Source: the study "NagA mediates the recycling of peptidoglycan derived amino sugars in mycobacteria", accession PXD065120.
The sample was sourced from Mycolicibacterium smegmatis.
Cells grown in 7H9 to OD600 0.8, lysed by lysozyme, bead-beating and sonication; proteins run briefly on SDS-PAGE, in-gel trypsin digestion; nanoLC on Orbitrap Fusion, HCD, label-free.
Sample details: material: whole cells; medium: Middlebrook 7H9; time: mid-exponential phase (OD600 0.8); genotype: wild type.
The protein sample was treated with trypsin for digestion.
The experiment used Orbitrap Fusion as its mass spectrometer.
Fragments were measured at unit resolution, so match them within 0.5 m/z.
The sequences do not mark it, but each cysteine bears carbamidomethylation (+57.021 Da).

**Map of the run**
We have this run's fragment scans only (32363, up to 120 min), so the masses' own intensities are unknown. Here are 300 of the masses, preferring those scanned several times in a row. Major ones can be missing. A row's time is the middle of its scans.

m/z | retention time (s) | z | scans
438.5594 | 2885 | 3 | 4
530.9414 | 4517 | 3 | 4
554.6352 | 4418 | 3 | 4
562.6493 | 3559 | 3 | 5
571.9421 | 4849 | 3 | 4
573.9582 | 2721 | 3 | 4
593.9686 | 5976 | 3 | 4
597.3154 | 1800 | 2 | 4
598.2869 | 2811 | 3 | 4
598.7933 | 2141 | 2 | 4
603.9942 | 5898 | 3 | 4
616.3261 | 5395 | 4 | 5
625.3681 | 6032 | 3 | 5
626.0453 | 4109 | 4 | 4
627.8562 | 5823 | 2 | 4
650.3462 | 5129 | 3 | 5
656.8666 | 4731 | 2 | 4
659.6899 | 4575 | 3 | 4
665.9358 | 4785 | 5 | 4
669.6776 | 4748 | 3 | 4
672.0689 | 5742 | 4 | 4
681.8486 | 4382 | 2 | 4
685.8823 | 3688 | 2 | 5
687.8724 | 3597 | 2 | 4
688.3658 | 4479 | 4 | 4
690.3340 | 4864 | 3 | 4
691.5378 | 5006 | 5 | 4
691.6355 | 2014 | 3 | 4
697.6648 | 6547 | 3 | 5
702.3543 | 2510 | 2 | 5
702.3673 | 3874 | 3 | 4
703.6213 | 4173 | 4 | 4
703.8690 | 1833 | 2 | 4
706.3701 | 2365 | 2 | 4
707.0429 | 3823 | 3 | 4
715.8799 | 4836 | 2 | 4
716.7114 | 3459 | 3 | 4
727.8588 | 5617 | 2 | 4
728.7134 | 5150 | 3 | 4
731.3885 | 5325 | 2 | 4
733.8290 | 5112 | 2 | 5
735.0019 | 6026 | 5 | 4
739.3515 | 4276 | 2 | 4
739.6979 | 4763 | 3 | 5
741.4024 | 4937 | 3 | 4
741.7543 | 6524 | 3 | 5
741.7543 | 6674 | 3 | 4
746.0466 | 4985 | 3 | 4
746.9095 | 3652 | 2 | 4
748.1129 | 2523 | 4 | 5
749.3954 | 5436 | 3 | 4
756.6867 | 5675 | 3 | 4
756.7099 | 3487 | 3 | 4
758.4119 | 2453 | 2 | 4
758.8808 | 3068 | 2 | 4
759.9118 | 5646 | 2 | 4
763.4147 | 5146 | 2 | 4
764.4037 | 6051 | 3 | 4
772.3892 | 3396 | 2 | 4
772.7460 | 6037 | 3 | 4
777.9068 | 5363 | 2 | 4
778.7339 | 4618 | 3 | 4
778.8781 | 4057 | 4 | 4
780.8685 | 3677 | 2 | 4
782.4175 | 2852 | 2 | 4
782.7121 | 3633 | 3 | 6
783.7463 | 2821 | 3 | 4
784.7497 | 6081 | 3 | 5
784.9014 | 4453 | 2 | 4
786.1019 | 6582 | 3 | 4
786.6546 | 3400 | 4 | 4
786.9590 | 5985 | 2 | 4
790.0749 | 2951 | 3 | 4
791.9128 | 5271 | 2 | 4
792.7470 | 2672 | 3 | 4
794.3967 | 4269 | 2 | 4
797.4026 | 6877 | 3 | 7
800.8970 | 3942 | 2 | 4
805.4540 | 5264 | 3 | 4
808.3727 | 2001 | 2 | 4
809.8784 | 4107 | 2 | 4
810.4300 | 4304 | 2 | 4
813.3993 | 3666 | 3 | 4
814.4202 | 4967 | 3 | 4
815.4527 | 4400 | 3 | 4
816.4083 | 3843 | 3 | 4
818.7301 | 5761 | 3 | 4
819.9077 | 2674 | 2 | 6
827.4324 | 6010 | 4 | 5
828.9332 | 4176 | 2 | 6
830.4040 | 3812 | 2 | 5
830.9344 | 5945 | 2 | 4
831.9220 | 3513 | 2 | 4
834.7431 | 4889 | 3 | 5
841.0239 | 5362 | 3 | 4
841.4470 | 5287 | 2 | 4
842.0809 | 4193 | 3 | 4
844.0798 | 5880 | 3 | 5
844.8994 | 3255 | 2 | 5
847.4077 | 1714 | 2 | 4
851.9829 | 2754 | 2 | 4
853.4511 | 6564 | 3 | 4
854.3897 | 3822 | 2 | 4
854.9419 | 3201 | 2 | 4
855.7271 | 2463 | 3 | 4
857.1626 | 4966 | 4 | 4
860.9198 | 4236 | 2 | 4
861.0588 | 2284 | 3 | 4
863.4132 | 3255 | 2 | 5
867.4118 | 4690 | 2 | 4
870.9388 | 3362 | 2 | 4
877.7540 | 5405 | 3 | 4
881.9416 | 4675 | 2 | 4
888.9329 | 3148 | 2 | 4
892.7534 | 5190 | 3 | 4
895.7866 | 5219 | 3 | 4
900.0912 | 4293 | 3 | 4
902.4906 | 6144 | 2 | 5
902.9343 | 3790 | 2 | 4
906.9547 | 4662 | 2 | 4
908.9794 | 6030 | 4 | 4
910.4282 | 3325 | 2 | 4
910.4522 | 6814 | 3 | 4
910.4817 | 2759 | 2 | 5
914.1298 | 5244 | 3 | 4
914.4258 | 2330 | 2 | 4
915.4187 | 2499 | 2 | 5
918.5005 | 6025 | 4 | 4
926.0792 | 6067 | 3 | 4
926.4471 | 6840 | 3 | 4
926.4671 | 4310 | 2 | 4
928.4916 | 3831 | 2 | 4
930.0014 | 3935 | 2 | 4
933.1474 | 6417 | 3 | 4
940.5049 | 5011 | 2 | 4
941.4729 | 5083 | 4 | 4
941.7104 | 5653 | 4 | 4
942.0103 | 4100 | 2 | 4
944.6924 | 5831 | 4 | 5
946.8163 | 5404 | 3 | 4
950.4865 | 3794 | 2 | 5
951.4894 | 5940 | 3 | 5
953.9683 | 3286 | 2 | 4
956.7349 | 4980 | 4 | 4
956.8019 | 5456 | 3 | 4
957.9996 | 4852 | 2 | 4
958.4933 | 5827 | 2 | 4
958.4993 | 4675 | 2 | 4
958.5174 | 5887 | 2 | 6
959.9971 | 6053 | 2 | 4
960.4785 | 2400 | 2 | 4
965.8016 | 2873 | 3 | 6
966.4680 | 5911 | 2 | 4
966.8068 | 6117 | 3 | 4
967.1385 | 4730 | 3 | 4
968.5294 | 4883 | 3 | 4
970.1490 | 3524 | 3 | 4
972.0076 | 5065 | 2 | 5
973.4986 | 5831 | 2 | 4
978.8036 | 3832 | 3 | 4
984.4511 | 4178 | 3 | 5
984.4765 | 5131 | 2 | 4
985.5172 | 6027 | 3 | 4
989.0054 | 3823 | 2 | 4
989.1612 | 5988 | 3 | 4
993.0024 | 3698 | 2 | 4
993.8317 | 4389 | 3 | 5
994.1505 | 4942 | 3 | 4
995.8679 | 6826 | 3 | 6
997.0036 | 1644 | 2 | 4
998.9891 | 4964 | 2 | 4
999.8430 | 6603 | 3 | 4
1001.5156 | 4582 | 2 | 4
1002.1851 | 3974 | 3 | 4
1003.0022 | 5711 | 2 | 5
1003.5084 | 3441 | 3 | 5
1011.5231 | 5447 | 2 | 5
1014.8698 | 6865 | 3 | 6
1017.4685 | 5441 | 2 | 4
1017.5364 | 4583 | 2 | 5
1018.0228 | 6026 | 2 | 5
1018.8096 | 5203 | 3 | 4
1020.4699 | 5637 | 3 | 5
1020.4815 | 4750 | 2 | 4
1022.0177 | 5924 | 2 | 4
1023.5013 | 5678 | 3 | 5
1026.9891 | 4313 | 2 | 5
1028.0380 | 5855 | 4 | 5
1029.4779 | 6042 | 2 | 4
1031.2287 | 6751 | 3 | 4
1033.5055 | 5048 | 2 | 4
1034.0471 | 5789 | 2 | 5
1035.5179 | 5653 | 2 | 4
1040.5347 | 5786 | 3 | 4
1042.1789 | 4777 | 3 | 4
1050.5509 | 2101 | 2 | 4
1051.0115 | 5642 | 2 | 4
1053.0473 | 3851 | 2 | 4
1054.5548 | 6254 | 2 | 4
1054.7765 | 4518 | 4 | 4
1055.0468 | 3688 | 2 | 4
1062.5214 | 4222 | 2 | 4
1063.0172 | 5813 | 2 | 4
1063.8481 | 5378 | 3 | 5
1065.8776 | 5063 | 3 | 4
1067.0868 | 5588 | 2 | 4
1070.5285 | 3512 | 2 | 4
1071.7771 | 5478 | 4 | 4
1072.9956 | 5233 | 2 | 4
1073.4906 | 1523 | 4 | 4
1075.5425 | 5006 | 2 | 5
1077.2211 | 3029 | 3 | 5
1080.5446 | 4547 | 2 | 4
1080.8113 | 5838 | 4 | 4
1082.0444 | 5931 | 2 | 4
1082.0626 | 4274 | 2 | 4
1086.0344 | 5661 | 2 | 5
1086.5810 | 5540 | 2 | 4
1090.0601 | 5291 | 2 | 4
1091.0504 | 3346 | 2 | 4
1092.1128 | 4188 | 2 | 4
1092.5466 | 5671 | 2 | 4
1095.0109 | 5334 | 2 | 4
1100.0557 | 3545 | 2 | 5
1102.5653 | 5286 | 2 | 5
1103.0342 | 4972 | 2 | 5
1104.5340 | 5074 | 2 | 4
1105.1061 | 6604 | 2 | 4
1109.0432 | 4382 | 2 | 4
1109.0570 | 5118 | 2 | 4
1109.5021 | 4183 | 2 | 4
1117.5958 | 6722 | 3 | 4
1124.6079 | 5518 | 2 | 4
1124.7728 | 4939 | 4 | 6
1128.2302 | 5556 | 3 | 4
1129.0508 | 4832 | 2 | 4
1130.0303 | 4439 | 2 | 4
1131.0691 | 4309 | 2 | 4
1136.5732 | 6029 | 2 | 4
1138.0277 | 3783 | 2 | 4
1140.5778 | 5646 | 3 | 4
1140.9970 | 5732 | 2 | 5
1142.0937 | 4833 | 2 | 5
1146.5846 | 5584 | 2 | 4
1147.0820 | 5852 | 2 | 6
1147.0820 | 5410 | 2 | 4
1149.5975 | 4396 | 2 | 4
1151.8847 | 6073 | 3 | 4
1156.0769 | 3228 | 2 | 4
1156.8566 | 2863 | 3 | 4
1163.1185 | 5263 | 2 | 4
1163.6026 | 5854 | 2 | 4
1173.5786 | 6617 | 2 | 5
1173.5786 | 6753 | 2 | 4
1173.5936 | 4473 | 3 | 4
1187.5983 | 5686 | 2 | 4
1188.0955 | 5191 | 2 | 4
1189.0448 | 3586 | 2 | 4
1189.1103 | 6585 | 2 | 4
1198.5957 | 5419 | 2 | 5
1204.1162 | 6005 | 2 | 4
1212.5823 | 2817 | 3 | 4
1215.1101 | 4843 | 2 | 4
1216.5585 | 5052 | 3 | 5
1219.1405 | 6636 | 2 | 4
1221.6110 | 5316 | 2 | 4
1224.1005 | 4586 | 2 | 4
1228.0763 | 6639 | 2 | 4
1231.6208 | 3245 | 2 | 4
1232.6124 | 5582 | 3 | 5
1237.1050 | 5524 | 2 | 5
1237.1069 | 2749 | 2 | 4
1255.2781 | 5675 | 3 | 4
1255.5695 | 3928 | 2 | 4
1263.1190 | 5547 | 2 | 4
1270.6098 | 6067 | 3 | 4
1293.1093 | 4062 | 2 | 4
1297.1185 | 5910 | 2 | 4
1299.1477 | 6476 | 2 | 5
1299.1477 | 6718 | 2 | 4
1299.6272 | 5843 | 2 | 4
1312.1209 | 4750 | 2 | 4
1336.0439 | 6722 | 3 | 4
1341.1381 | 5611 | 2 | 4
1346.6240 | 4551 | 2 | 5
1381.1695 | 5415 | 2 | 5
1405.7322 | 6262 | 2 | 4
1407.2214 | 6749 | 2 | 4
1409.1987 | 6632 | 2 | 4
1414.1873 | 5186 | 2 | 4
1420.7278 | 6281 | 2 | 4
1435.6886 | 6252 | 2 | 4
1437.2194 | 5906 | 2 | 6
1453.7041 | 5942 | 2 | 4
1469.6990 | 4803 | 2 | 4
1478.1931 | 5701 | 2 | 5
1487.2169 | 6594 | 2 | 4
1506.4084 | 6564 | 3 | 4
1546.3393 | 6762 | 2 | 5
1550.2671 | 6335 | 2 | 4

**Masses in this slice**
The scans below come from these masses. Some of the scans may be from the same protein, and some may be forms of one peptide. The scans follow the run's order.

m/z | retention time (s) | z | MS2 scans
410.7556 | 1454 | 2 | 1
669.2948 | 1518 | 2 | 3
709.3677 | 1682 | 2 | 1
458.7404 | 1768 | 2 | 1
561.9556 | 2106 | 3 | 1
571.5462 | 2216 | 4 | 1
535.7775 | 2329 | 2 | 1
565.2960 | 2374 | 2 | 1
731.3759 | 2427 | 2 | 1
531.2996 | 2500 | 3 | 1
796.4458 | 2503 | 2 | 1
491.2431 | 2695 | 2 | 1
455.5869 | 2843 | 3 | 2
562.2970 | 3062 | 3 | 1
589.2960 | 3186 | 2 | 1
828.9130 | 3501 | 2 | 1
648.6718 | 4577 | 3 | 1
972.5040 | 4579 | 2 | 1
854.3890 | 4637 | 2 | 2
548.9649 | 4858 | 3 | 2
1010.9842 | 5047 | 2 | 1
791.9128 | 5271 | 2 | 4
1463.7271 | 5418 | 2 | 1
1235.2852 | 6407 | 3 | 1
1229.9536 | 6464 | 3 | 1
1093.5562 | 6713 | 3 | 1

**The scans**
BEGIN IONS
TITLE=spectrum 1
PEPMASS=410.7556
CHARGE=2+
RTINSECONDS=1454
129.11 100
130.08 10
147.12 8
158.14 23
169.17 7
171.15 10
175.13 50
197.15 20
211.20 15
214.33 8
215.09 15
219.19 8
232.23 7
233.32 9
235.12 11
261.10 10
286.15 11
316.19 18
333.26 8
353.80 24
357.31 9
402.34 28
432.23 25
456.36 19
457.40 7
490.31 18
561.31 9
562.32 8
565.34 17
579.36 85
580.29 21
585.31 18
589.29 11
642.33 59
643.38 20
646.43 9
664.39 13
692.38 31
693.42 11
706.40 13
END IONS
Peak assignments: y1+ = 175.13; y2-NH3+ = 215.09; y2+ = 232.23; y3-NH3+ = 316.19; y3+ = 333.26; y4+ = 432.23; y5-H2O+ = 561.31; y5+ = 579.36; y5+ isotope = 580.29; b5+ = 589.29; b6+ = 646.43; y6+ = 692.38; y6+ isotope = 693.42
Leading candidate: KIFVTGR (confidence 99%)
Source protein: Acyl-coenzyme A thioesterase THEM4 (MSMEI_2855, I7G9X3)

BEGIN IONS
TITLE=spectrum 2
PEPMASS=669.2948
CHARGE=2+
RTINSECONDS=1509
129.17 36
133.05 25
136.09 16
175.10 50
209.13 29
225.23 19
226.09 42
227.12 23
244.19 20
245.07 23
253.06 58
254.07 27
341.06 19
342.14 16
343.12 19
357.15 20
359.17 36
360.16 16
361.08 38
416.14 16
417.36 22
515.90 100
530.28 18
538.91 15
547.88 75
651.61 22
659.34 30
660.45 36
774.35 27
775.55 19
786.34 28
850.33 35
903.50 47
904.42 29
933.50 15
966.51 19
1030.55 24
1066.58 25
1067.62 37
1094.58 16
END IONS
Peak assignments: y1+ = 175.10; b2-H2O+ = 226.09; b2+ = 244.19; b3+ = 341.06; y3+ = 359.17; y10-H2O++ = 538.91; y10++ = 547.88; precursor-H2O++ = 660.45; y8+ = 850.33; y10+ = 1094.58
Leading candidate: DQPM[Oxidation]GSM[Oxidation]AEALR (confidence 90%)
Source protein: RNA binding protein, contains S1 domain (Putative transcriptional accessory protein, RNA binding) (MSMEI_2765, I7G9M1)

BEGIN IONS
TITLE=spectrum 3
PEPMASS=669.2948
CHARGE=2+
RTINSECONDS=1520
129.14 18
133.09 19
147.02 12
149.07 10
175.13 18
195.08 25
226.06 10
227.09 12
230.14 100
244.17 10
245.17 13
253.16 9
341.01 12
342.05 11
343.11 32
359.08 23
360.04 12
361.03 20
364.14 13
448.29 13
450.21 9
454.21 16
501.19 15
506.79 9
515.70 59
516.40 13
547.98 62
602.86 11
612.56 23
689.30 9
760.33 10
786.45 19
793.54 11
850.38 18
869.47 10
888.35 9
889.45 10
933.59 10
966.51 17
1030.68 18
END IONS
Same precursor as scan 2 and at about the same time. Recurring here: scan 2's b2+, b3+, y1+, y3+ and y10++.
Peak assignments: y1+ = 175.13; b2-H2O+ = 226.06; b2-NH3+ = 227.09; b2+ = 244.17; b3+ = 341.01; y3+ = 359.08; y10++ = 547.98; y6-NH3+ = 689.30; y7+ = 793.54; y8+ or b8+ = 850.38
Leading candidate: DQPM[Oxidation]GSM[Oxidation]AEALR (confidence 99%)
Source protein: RNA binding protein, contains S1 domain (Putative transcriptional accessory protein, RNA binding) (MSMEI_2765, I7G9M1)

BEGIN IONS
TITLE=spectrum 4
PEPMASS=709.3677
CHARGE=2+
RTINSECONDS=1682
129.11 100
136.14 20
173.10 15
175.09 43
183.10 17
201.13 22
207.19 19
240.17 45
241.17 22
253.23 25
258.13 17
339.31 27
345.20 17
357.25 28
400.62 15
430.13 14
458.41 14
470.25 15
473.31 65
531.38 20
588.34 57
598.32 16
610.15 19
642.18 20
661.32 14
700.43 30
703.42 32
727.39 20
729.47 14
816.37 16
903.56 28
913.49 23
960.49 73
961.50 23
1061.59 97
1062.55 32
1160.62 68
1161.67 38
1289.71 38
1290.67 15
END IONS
Peak assignments: y1+ = 175.09; b2-H2O+ = 240.17; b2+ = 258.13; b3-H2O+ = 339.31; b3+ = 357.25; b4+ = 458.41; y4+ = 473.31; y10++ = 531.38; y5+ = 588.34; precursor-H2O++ = 700.43; y6+ = 703.42; y7+ = 816.37; y8+ = 903.56; y9+ = 960.49; y9+ isotope = 961.50; y10+ = 1061.59; y10+ isotope = 1062.55; y11+ = 1160.62; y11+ isotope = 1161.67; y12+ = 1289.71; y12+ isotope = 1290.67
Leading candidate: KEVTGSLDDGQLR (confidence 99%)
Source protein: RNA binding protein, contains S1 domain (Putative transcriptional accessory protein, RNA binding) (MSMEI_2765, I7G9M1)

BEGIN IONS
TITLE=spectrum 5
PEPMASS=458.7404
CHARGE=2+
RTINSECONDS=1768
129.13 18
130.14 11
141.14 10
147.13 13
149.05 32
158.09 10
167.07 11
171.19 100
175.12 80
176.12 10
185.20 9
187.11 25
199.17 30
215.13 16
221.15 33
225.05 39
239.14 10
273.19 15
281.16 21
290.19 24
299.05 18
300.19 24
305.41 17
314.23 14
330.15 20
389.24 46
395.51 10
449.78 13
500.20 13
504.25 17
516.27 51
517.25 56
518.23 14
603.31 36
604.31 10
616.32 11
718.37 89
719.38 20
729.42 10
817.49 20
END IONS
Peak assignments: y1-NH3+ = 158.09; a2+ = 171.19; y1+ = 175.12; b2+ = 199.17; y2-NH3+ = 273.19; y2+ = 290.19; b3+ = 314.23; y3+ = 389.24; precursor-H2O++ = 449.78; y4+ = 504.25; y5+ = 603.31; y5+ isotope = 604.31; y6+ = 718.37; y6+ isotope = 719.38; y7+ = 817.49
Leading candidate: VVDVDVDR (confidence 99%)
Source protein: RNA binding protein, contains S1 domain (Putative transcriptional accessory protein, RNA binding) (MSMEI_2765, I7G9M1)

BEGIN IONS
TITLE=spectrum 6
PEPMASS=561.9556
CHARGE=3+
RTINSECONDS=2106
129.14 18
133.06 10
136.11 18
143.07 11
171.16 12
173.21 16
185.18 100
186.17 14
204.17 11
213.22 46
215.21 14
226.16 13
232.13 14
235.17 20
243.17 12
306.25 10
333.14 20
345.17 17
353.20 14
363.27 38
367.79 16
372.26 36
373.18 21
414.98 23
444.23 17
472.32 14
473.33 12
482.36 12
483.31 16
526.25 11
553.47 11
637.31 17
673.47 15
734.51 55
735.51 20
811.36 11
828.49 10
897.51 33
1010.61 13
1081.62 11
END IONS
Peak assignments: y1-H2O+ = 129.14; imm(Y) = 136.11; a2+ = 185.18; b2+ = 213.22; y6++ = 367.79; y3+ = 372.26; y10+++ = 414.98; y4-H2O+ = 482.36; y4-NH3+ = 483.31; y5+ = 637.31; y6+ = 734.51; y6+ isotope = 735.51; y7+ = 897.51; y8+ = 1010.61; y9+ = 1081.62
Leading candidate: VLETCAIYPHQPQK (confidence 99%)
Source protein: RNA binding protein, contains S1 domain (Putative transcriptional accessory protein, RNA binding) (MSMEI_2765, I7G9M1)

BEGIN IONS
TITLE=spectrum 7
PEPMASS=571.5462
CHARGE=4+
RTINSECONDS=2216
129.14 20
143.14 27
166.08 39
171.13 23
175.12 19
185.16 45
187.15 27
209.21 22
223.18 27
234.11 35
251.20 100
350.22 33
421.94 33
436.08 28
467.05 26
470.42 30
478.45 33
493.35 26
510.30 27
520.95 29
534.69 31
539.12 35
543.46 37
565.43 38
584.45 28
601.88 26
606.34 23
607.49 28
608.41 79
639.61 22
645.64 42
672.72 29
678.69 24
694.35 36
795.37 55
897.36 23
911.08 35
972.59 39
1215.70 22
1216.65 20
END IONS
Peak assignments: y1+ = 175.12; a2+ = 223.18; b2+ = 251.20; b3+ = 350.22; y7++ = 467.05; b10++ = 478.45; y8++ = 510.30; b11++ = 534.69; y4+ = 565.43; b6+ = 607.49; y10++ = 608.41; y18+++ = 645.64; y19+++ = 678.69; y5+ = 694.35; y6+ = 795.37; y17++ = 911.08; y10+ = 1215.70; y10+ isotope = 1216.65
Leading candidate: LHVISGGPHGIPVSHTEEFNR (confidence 99%)
Source protein: Non-heme bromoperoxidase BPO-A2 (MSMEG_4707, A0R1C9)

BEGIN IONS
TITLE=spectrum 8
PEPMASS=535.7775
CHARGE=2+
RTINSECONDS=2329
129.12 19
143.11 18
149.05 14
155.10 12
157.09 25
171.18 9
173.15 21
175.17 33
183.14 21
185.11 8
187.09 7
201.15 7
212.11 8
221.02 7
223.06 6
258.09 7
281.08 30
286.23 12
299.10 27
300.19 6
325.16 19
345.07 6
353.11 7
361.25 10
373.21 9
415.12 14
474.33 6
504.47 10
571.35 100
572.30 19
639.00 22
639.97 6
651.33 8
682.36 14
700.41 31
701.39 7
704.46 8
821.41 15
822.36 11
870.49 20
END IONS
Peak assignments: y1-H2O+ = 157.09; a2+ = 173.15; y1+ = 175.17; b2-H2O+ = 183.14; b2+ = 201.15; b3+ = 258.09; y5++ = 286.23; b4-H2O+ = 353.11; y3+ = 361.25; y4+ = 474.33; y5+ = 571.35; y5+ isotope = 572.30; y6-H2O+ = 682.36; y6+ = 700.41; y6+ isotope = 701.39; y8+ = 870.49
Leading candidate: EAGLEPLADR (confidence 99%)
Source protein: RNA binding protein, contains S1 domain (Putative transcriptional accessory protein, RNA binding) (MSMEI_2765, I7G9M1)

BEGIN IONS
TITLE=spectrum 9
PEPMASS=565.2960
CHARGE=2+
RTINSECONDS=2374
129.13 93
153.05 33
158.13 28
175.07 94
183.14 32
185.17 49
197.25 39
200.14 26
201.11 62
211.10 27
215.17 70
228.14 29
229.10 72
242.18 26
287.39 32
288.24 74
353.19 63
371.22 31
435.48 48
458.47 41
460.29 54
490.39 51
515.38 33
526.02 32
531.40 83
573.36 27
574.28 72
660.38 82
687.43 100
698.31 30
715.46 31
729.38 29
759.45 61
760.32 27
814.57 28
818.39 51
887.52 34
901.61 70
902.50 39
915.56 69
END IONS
Peak assignments: y1-NH3+ = 158.13; y1+ = 175.07; a2+ = 215.17; b3-H2O+ = 353.19; b3+ = 371.22; y4+ = 460.29; y5+ = 531.40; y6+ = 660.38; y7+ = 759.45; y7+ isotope = 760.32; y8+ = 887.52
Leading candidate: ELQVEAGIDR (confidence 99%)
Source protein: Acyl-coenzyme A thioesterase THEM4 (MSMEI_2855, I7G9X3)

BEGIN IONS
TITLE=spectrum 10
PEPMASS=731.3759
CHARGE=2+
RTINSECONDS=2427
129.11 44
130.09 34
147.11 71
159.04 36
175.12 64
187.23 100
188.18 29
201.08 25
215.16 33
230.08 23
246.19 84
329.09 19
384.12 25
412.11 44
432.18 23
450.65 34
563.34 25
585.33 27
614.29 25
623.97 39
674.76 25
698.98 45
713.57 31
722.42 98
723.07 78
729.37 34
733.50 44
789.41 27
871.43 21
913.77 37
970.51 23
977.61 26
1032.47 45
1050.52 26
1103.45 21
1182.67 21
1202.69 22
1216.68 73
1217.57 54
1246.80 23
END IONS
Peak assignments: y1+ = 175.12; y2+ = 246.19; y5+ = 563.34; b5+ = 614.29; precursor-H2O++ = 722.42; b6+ = 729.37; y7+ = 733.50; a8+ = 871.43; b9+ = 970.51; y9+ = 977.61; b11+ = 1216.68; b11+ isotope = 1217.57
Leading candidate: QRAEEDAVAVFAR (confidence 99%)
Source protein: RNA binding protein, contains S1 domain (Putative transcriptional accessory protein, RNA binding) (MSMEI_2765, I7G9M1)

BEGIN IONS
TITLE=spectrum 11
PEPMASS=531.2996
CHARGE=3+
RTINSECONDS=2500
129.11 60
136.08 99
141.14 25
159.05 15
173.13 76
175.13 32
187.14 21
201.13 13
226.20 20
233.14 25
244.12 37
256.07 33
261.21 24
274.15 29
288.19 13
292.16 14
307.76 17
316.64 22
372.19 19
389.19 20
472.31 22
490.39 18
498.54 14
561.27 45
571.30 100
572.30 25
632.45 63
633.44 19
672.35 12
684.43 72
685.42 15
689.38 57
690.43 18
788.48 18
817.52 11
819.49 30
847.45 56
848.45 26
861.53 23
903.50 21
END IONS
Peak assignments: y1-H2O+ = 129.11; imm(Y) = 136.08; y2-H2O+ = 226.20; y2+ = 244.12; y5++ = 316.64; y3+ = 372.19; b5+ = 571.30; b5+ isotope = 572.30; y5+ = 632.45; b6+ = 684.43; b6+ isotope = 685.42; b7+ = 847.45; b7+ isotope = 848.45
Leading candidate: ARVEDIYLPYKPK (confidence 99%)
Source protein: RNA binding protein, contains S1 domain (Putative transcriptional accessory protein, RNA binding) (MSMEI_2765, I7G9M1)

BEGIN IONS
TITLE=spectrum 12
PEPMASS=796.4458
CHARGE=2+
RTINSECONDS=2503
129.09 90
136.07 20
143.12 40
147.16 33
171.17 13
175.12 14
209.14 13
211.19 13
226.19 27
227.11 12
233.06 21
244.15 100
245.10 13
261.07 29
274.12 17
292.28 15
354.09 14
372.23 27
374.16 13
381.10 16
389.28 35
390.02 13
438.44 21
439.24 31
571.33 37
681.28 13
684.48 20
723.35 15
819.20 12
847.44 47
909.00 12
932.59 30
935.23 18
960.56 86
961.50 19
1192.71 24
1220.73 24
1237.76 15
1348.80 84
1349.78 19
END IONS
The same neutral mass as scan 11, at another charge and at about the same time. The peaks in common include scan 11's b5+, b6+, b7+, y2+ and y3+.
Peak assignments: y1-H2O+ = 129.09; imm(Y) = 136.07; y1+ = 147.16; b2-NH3+ = 211.19; y2-H2O+ = 226.19; y2+ = 244.15; y3+ = 372.23; b4-NH3+ = 439.24; b5+ = 571.33; b6+ = 684.48; b7+ = 847.44; a8+ = 932.59; b8+ = 960.56; b8+ isotope = 961.50; a10+ = 1192.71; b10+ = 1220.73; b11+ = 1348.80; b11+ isotope = 1349.78
Leading candidate: ARVEDIYLPYKPK (confidence 99%)
Source protein: RNA binding protein, contains S1 domain (Putative transcriptional accessory protein, RNA binding) (MSMEI_2765, I7G9M1)

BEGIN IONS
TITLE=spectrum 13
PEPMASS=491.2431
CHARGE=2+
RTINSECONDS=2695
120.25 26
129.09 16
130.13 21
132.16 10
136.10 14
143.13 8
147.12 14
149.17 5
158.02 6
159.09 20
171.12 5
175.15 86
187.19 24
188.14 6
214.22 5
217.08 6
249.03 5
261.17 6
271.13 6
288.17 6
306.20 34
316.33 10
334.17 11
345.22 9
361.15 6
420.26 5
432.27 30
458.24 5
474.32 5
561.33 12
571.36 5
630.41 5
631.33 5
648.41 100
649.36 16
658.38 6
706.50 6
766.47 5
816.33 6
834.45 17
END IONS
Peak assignments: y1-NH3+ = 158.02; imm(W) = 159.09; y1+ = 175.15; y2-NH3+ = 271.13; y2+ = 288.17; a2+ = 306.20; b2+ = 334.17; y4+ = 432.27; y5+ = 561.33; y6-H2O+ = 630.41; y6-NH3+ = 631.33; y6+ = 648.41; y6+ isotope = 649.36; y7-H2O+ = 816.33; y7+ = 834.45
Leading candidate: FWSEGSLR (confidence 99%)
Source protein: RNA binding protein, contains S1 domain (Putative transcriptional accessory protein, RNA binding) (MSMEI_2765, I7G9M1)

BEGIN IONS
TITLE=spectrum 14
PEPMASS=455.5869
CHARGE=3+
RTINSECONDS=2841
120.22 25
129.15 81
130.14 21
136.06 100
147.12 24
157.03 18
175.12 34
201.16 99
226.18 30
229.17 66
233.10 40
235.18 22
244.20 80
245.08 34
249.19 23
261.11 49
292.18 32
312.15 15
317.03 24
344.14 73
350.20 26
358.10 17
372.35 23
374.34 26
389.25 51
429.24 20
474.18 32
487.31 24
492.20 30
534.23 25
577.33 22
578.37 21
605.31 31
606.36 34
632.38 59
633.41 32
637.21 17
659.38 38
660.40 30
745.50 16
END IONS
Relative to scan 11, the neutral mass is about 227.14 Da lighter. The peaks in common include that scan's y2+, y3+, y5+ and y5++. Shifted by that mass: scan 11's b5+ to 344.14 (b3+ here).
Peak assignments: y1-H2O+ = 129.15; imm(Y) = 136.06; y1+ = 147.12; a2+ = 201.16; y2-H2O+ = 226.18; b2+ = 229.17; y2+ = 244.20; y6+++ = 249.19; y5++ = 317.03; b3+ = 344.14; y3+ = 372.35; a4+ = 429.24; y5+ = 632.38; y6+ = 745.50
Leading candidate: VEDIYLPYKPK (confidence 99%)
Source protein: RNA binding protein, contains S1 domain (Putative transcriptional accessory protein, RNA binding) (MSMEI_2765, I7G9M1)

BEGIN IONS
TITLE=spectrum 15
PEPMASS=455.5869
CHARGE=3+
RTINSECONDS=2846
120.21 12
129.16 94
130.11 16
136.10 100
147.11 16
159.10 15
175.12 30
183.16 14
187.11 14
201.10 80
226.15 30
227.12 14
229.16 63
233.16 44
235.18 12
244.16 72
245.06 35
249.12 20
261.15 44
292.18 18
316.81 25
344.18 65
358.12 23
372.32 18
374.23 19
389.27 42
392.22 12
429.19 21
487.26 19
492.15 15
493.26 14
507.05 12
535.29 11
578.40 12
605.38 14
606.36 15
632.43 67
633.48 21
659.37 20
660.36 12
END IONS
The same precursor as scan 14 and at about the same time. The peaks in common include that scan's b2+, b3+, y1+, y2+, y3+, y5+ and y5++.
Peak assignments: y1-H2O+ = 129.16; imm(Y) = 136.10; y1+ = 147.11; a2+ = 201.10; y2-H2O+ = 226.15; b2+ = 229.16; y2+ = 244.16; y5++ = 316.81; b3+ = 344.18; y3+ = 372.32; y4+ = 535.29; y5+ = 632.43
Leading candidate: VEDIYLPYKPK (confidence 99%)
Source protein: RNA binding protein, contains S1 domain (Putative transcriptional accessory protein, RNA binding) (MSMEI_2765, I7G9M1)

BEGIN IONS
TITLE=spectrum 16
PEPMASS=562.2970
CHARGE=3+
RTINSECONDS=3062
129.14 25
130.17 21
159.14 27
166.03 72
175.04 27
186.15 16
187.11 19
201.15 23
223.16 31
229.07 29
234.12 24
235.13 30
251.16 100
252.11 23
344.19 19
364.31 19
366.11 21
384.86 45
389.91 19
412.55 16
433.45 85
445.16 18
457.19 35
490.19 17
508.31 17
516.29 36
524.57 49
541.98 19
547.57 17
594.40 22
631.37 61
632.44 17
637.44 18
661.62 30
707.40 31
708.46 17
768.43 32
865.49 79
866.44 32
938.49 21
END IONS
Peak assignments: y1+ = 175.04; a2+ = 223.16; y2-NH3+ = 229.07; b2+ = 251.16; b3+ = 364.31; y7++ = 384.86; y8++ = 433.45; y4+ = 445.16; y9++ = 490.19; y5+ = 516.29; y10++ = 547.57; y6+ = 631.37; y6+ isotope = 632.44; y12++ = 661.62; b6+ = 707.40; b6+ isotope = 708.46; y7+ = 768.43; y8+ = 865.49; y8+ isotope = 866.44
Leading candidate: IHLDIDLPHDAAQAR (confidence 99%)
Source protein: Glyoxalase-like domain-containing protein (MSMEG_2620, A0QVL9)

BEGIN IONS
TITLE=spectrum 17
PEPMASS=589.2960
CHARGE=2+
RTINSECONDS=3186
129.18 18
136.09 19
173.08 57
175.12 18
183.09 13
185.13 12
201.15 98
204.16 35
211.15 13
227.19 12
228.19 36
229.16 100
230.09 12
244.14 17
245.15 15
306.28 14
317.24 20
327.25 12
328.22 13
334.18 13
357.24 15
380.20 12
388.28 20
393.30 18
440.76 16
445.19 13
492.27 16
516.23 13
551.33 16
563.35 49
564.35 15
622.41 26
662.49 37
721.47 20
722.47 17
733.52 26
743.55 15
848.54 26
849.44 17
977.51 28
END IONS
Against scan 10, this peptide measures about 284.16 Da lighter. Shared peaks include that scan's y1+, y5+, y7+ and y9+. Shifted by that mass: that scan's b6+ to 445.19 (b4+ here).
Peak assignments: a2+ = 173.08; y1+ = 175.12; b2-H2O+ = 183.09; b2+ = 201.15; y2-H2O+ = 228.19; y2-NH3+ = 229.16; y3+ = 393.30; b4+ = 445.19; y4+ = 492.27; b5+ = 516.23; y5+ = 563.35; y5+ isotope = 564.35; y6+ = 662.49; y7+ = 733.52; y8+ = 848.54; y8+ isotope = 849.44; y9+ = 977.51
Leading candidate: AEEDAVAVFAR (confidence 99%)
Source protein: RNA binding protein, contains S1 domain (Putative transcriptional accessory protein, RNA binding) (MSMEI_2765, I7G9M1)

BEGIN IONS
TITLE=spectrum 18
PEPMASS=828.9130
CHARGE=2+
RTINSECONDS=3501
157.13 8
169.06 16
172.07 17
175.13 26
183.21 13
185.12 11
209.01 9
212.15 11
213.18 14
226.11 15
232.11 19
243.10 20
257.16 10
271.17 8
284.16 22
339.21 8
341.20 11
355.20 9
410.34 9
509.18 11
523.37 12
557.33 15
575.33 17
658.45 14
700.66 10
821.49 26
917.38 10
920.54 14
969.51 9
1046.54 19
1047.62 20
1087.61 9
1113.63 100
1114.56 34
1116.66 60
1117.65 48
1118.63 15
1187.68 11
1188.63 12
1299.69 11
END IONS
Peak assignments: y1-H2O+ = 157.13; b2+ = 172.07; y1+ = 175.13; y2+ = 232.11; a3+ = 243.10; b3+ = 271.17; b4-NH3+ = 341.20; y5-H2O+ or y10++ = 557.33; y5+ = 575.33; y8+ = 917.38; y10+ = 1113.63; y10+ isotope = 1114.56; y12+ = 1299.69
Leading candidate: GNVSSVPVNLDVEDGR (confidence 99%)
Source protein: Acyl-coenzyme A thioesterase THEM4 (MSMEI_2855, I7G9X3)

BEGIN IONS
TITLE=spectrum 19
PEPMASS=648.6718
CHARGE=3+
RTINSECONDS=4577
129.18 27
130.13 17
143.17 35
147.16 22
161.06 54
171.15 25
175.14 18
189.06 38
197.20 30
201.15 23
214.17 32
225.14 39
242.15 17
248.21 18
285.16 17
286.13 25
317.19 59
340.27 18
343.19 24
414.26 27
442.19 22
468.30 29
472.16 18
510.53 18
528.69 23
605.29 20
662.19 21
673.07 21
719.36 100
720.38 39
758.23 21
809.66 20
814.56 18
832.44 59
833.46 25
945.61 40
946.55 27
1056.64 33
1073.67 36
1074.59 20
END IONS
Peak assignments: y1-H2O+ = 129.18; y1+ = 147.16; a2+ = 161.06; b2-H2O+ = 171.15; b2+ = 189.06; y2+ = 248.21; b3+ = 317.19; y4+ = 468.30; y5+ = 605.29; y13++ = 673.07; y7+ = 719.36; y7+ isotope = 720.38; y15++ = 758.23; y16++ or y8-H2O+ = 814.56; y8+ = 832.44; y8+ isotope = 833.46; y9+ = 945.61; y9+ isotope = 946.55; y10+ = 1073.67; y10+ isotope = 1074.59
Leading candidate: GMQIGLDGVQLLGGHGYTK (confidence 99%)
Source protein: Acyl-CoA dehydrogenase (fadE24, I7FZC5)

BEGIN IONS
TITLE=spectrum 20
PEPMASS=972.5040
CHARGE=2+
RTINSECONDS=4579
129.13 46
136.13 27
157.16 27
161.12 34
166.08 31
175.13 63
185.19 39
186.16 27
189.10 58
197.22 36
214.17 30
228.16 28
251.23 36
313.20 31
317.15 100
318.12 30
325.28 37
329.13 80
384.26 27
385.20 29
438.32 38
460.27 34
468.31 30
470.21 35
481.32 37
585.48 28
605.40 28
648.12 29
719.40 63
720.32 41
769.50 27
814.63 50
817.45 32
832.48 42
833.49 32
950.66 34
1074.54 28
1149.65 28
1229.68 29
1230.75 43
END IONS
Same neutral mass as scan 19, at another charge and at about the same time. The peaks in common include that scan's b2+, b3+, y4+, y5+, y7+ and y8+.
Peak assignments: y1-H2O+ = 129.13; imm(Y) = 136.13; a2+ = 161.12; b2+ = 189.10; b3+ = 317.15; y4+ = 468.31; b5-NH3+ = 470.21; y5+ = 605.40; y7+ = 719.40; y16++ = 814.63; y8+ = 832.48; y12+ = 1229.68
Leading candidate: GMQIGLDGVQLLGGHGYTK (confidence 90%)
Source protein: Acyl-CoA dehydrogenase (fadE24, I7FZC5)

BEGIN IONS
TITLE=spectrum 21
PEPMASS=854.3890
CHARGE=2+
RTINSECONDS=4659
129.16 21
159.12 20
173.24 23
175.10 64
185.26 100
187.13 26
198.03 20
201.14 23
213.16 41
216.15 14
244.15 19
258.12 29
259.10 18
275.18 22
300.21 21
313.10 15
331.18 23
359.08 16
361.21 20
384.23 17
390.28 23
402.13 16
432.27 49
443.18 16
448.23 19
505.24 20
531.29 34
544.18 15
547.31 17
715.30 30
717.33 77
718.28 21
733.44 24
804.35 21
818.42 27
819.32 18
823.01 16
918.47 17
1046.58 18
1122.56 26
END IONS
Peak assignments: y1-H2O+ = 129.16; b2+ = 159.12; b3-H2O+ = 198.03; b3+ = 216.15; y2-NH3+ = 258.12; y2+ = 275.18; b5-H2O+ = 384.23; y3+ = 390.28; b5+ = 402.13; y4+ = 505.24; y6+ = 717.33; y6+ isotope = 718.28; y7+ = 818.42; y7+ isotope = 819.32; y9+ = 1046.58
Leading candidate: ASGADLFDLTPDDDQK (confidence 98%)
Source protein: Acyl-CoA dehydrogenase (fadE24, I7FZC5)

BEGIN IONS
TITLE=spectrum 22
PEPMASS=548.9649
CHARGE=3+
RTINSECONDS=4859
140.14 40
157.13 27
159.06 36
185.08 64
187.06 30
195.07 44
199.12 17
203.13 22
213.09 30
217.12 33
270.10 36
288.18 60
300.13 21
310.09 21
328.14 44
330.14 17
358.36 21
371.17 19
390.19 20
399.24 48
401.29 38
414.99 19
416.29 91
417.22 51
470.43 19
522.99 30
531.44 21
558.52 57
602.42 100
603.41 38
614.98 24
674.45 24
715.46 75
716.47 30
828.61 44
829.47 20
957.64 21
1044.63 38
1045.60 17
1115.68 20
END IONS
Peak assignments: a2+ = 203.13; b2-H2O+ = 213.09; b3-H2O+ = 328.14; y6++ = 358.36; y7++ = 414.99; y3+ = 416.29; y8-H2O++ = 470.43; y9++ = 522.99; y4+ = 531.44; y10++ = 558.52; y5+ = 602.42; y5+ isotope = 603.41; y11++ = 614.98; y6+ = 715.46; y6+ isotope = 716.47; y7+ = 828.61; y7+ isotope = 829.47; y8+ = 957.64; y9+ = 1044.63; y9+ isotope = 1045.60; y10+ = 1115.68
Leading candidate: ETDALASELIADIRK (confidence 99%)
Source protein: RNA binding protein, contains S1 domain (Putative transcriptional accessory protein, RNA binding) (MSMEI_2765, I7G9M1)

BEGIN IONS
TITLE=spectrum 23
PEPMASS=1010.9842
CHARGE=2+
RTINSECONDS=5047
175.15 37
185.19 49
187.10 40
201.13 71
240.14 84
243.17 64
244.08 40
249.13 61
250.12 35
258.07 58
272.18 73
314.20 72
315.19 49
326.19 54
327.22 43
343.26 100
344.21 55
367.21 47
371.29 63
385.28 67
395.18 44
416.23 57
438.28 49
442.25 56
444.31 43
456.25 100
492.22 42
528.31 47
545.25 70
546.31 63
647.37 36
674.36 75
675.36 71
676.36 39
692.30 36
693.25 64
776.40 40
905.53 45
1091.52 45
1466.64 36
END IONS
Peak assignments: y1+ = 175.15; b2+ = 187.10; b3-H2O+ = 240.14; b3+ = 258.07; b4+ = 371.29; y4+ = 416.23; y7+ = 776.40; y8+ = 905.53; y10+ = 1091.52; y13+ = 1466.64
Leading candidate: VSALLAPYDADEWSSPSGR (confidence 99%)
Source protein: Acyl-coenzyme A thioesterase THEM4 (MSMEI_2855, I7G9X3)

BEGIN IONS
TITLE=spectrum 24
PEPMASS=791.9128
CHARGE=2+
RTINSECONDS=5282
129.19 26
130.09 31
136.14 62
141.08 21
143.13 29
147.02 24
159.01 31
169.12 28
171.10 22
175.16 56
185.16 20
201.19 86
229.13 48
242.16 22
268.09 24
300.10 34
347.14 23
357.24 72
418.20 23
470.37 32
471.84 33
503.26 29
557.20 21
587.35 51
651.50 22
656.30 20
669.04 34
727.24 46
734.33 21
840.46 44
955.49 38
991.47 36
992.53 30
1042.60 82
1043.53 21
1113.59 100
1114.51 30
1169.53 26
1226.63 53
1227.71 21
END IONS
Peak assignments: y1+ = 175.16; a2+ = 201.19; b2+ = 229.13; b3+ = 357.24; b4+ = 470.37; y5+ = 503.26; y11++ = 557.20; y7+ = 727.24; y14++ = 734.33; y8+ = 840.46; y9+ = 955.49; y10+ = 1042.60; y10+ isotope = 1043.53; y11+ = 1113.59; y11+ isotope = 1114.51; y12+ = 1226.63; y12+ isotope = 1227.71
Leading candidate: DLQLASDISHALSGR (confidence 99%)
Source protein: Glyoxalase-like domain-containing protein (MSMEG_2620, A0QVL9)

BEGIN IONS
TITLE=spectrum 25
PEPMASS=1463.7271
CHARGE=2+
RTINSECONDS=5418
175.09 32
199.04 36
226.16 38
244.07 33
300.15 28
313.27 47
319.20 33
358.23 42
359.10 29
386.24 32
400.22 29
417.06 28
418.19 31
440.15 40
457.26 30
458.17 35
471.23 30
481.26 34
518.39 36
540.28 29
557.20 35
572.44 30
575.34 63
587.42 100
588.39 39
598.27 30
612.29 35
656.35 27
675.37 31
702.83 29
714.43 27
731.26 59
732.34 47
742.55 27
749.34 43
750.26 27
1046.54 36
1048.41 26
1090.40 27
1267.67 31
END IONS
Peak assignments: y5+ = 587.42; y5+ isotope = 588.39; b7-H2O+ = 731.26; b7+ = 749.34; b7+ isotope = 750.26; y11+ = 1267.67
Leading candidate: EYAGDNVPQSSVVIAEPHALFDPTELK (confidence 60%)
Source protein: Acyl-CoA dehydrogenase (fadE24, I7FZC5), if the peptide is right

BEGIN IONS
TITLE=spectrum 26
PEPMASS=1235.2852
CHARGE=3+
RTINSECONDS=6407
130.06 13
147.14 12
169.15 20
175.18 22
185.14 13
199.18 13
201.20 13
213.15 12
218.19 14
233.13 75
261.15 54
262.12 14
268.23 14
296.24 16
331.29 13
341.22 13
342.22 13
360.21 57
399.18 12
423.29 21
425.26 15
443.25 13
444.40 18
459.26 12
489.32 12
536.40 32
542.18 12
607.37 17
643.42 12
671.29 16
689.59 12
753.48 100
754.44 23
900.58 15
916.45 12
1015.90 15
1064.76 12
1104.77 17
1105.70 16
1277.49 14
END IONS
Peak assignments: y1-NH3+ = 130.06; y1+ = 147.14; y2-NH3+ = 201.20; y2+ = 218.19; a2+ = 233.13; b2+ = 261.15; y3+ = 331.29; b3-H2O+ = 342.22; b3+ = 360.21; y4+ = 444.40; b4+ = 489.32; b6-H2O+ = 671.29; y7+ = 753.48; y7+ isotope = 754.44; y8+ = 916.45; y20++ = 1064.76; y24++ = 1277.49
Leading candidate: M[Oxidation]IVETVNEFAAEILRPAAEEADEAATYPPDLIAK (confidence 90%)
Source protein: Acyl-CoA dehydrogenase (fadE24, I7FZC5)

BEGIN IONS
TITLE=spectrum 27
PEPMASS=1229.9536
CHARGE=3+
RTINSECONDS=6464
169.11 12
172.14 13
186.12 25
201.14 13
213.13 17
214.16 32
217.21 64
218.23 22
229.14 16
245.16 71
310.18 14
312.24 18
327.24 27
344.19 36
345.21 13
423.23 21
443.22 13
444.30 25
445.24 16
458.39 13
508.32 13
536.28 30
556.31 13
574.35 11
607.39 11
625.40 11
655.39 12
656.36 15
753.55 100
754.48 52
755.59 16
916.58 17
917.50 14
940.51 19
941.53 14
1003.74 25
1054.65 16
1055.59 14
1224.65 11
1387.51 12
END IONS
Against scan 26, the neutral mass is about 15.99 Da lighter. Recurring here: scan 26's y4+ and y7+. Moved by the same mass: scan 26's b2+ to 245.16, b3+ to 344.19.
Peak assignments: y2-NH3+ = 201.14; a2+ = 217.21; b2+ = 245.16; b3+ = 344.19; y4+ = 444.30; b5-H2O+ = 556.31; b5+ = 574.35; b6-H2O+ = 655.39; y6+ = 656.36; y7+ = 753.55; y7+ isotope = 754.48; y8+ or b8+ = 916.58
Leading candidate: MIVETVNEFAAEILRPAAEEADEAATYPPDLIAK (confidence 90%)
Source protein: Acyl-CoA dehydrogenase (fadE24, I7FZC5)

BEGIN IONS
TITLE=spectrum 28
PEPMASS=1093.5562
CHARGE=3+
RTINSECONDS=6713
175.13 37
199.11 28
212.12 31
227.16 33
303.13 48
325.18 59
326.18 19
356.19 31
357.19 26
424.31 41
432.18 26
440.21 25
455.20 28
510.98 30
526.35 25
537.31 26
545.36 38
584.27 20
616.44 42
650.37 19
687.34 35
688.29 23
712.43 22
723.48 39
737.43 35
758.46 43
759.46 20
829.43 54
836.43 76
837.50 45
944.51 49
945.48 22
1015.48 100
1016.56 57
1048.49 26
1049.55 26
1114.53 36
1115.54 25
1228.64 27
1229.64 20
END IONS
Peak assignments: y1+ = 175.13; a2+ = 199.11; b2+ = 227.16; y3+ = 303.13; y4+ = 432.18; y5+ = 545.36; y6+ = 616.44; y7+ = 687.34; b7+ = 737.43; y8+ = 758.46; y8+ isotope = 759.46; y9+ = 829.43; b8+ = 836.43; b8+ isotope = 837.50; y10+ = 944.51; y10+ isotope = 945.48; y11+ = 1015.48; y11+ isotope = 1016.56; y12+ = 1114.53; y12+ isotope = 1115.54; y13+ = 1228.64; y13+ isotope = 1229.64
Leading candidate: LLADPNLVPEEVAGEFLNENVADAAAALEGAR (confidence 90%)
Source protein: RNA binding protein, contains S1 domain (Putative transcriptional accessory protein, RNA binding) (MSMEI_2765, I7G9M1)

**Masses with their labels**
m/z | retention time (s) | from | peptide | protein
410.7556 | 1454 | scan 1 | KIFVTGR | Acyl-coenzyme A thioesterase THEM4 (I7G9X3)
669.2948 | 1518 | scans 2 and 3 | DQPM[Oxidation]GSM[Oxidation]AEALR | RNA binding protein, contains S1 domain (Putative transcriptional accessory protein, RNA binding) (I7G9M1)
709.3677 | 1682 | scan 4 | KEVTGSLDDGQLR | RNA binding protein, contains S1 domain (Putative transcriptional accessory protein, RNA binding) (I7G9M1)
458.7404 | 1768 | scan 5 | VVDVDVDR | RNA binding protein, contains S1 domain (Putative transcriptional accessory protein, RNA binding) (I7G9M1)
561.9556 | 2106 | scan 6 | VLETCAIYPHQPQK | RNA binding protein, contains S1 domain (Putative transcriptional accessory protein, RNA binding) (I7G9M1)
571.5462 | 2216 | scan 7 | LHVISGGPHGIPVSHTEEFNR | Non-heme bromoperoxidase BPO-A2 (A0R1C9)
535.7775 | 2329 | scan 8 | EAGLEPLADR | RNA binding protein, contains S1 domain (Putative transcriptional accessory protein, RNA binding) (I7G9M1)
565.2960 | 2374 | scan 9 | ELQVEAGIDR | Acyl-coenzyme A thioesterase THEM4 (I7G9X3)
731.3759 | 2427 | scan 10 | QRAEEDAVAVFAR | RNA binding protein, contains S1 domain (Putative transcriptional accessory protein, RNA binding) (I7G9M1)
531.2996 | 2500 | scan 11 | ARVEDIYLPYKPK | RNA binding protein, contains S1 domain (Putative transcriptional accessory protein, RNA binding) (I7G9M1)
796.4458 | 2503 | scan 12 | ARVEDIYLPYKPK | RNA binding protein, contains S1 domain (Putative transcriptional accessory protein, RNA binding) (I7G9M1)
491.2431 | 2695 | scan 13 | FWSEGSLR | RNA binding protein, contains S1 domain (Putative transcriptional accessory protein, RNA binding) (I7G9M1)
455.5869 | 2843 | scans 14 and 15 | VEDIYLPYKPK | RNA binding protein, contains S1 domain (Putative transcriptional accessory protein, RNA binding) (I7G9M1)
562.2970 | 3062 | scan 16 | IHLDIDLPHDAAQAR | Glyoxalase-like domain-containing protein (A0QVL9)
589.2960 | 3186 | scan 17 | AEEDAVAVFAR | RNA binding protein, contains S1 domain (Putative transcriptional accessory protein, RNA binding) (I7G9M1)
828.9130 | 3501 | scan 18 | GNVSSVPVNLDVEDGR | Acyl-coenzyme A thioesterase THEM4 (I7G9X3)
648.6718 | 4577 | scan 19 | GMQIGLDGVQLLGGHGYTK | fadE24
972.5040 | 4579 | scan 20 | GMQIGLDGVQLLGGHGYTK | fadE24
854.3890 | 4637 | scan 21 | ASGADLFDLTPDDDQK | fadE24
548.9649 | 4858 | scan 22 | ETDALASELIADIRK | RNA binding protein, contains S1 domain (Putative transcriptional accessory protein, RNA binding) (I7G9M1)
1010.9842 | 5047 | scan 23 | VSALLAPYDADEWSSPSGR | Acyl-coenzyme A thioesterase THEM4 (I7G9X3)
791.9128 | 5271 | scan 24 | DLQLASDISHALSGR | Glyoxalase-like domain-containing protein (A0QVL9)
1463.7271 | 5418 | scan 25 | EYAGDNVPQSSVVIAEPHALFDPTELK (uncertain) | fadE24, if the peptide is right
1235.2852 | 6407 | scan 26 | M[Oxidation]IVETVNEFAAEILRPAAEEADEAATYPPDLIAK | fadE24
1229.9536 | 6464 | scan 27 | MIVETVNEFAAEILRPAAEEADEAATYPPDLIAK | fadE24
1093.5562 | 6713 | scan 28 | LLADPNLVPEEVAGEFLNENVADAAAALEGAR | RNA binding protein, contains S1 domain (Putative transcriptional accessory protein, RNA binding) (I7G9M1)

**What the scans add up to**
- Scans 1, 9, 18 and 23: 4 peptides of Acyl-coenzyme A thioesterase THEM4 (MSMEI_2855, I7G9X3). These scans cover residues 76-94, 102-117, 179-188 and 193-199 of its 222 residues.
- Scans 2, 3, 4, 5, 6, 8, 10, 11, 12, 13, 14, 15, 17, 22 and 28: 12 peptides of RNA binding protein, contains S1 domain (Putative transcriptional accessory protein, RNA binding) (MSMEI_2765, I7G9M1). These scans cover residues 53-65, 109-121, 131-172, 193-200, 307-319, 357-370, 401-415, 716-723 and 783-794 of its 800 residues.
- Scans 16 and 24: 2 peptides of Glyoxalase-like domain-containing protein (MSMEG_2620, A0QVL9). These scans cover residues 81-95 and 180-194 of its 234 residues.
- Scans 19, 20, 21, 26 and 27: 3 peptides of Acyl-CoA dehydrogenase (fadE24, I7FZC5). These scans cover residues 96-145 and 424-442 of its 465 residues. Scan 25 may belong here too.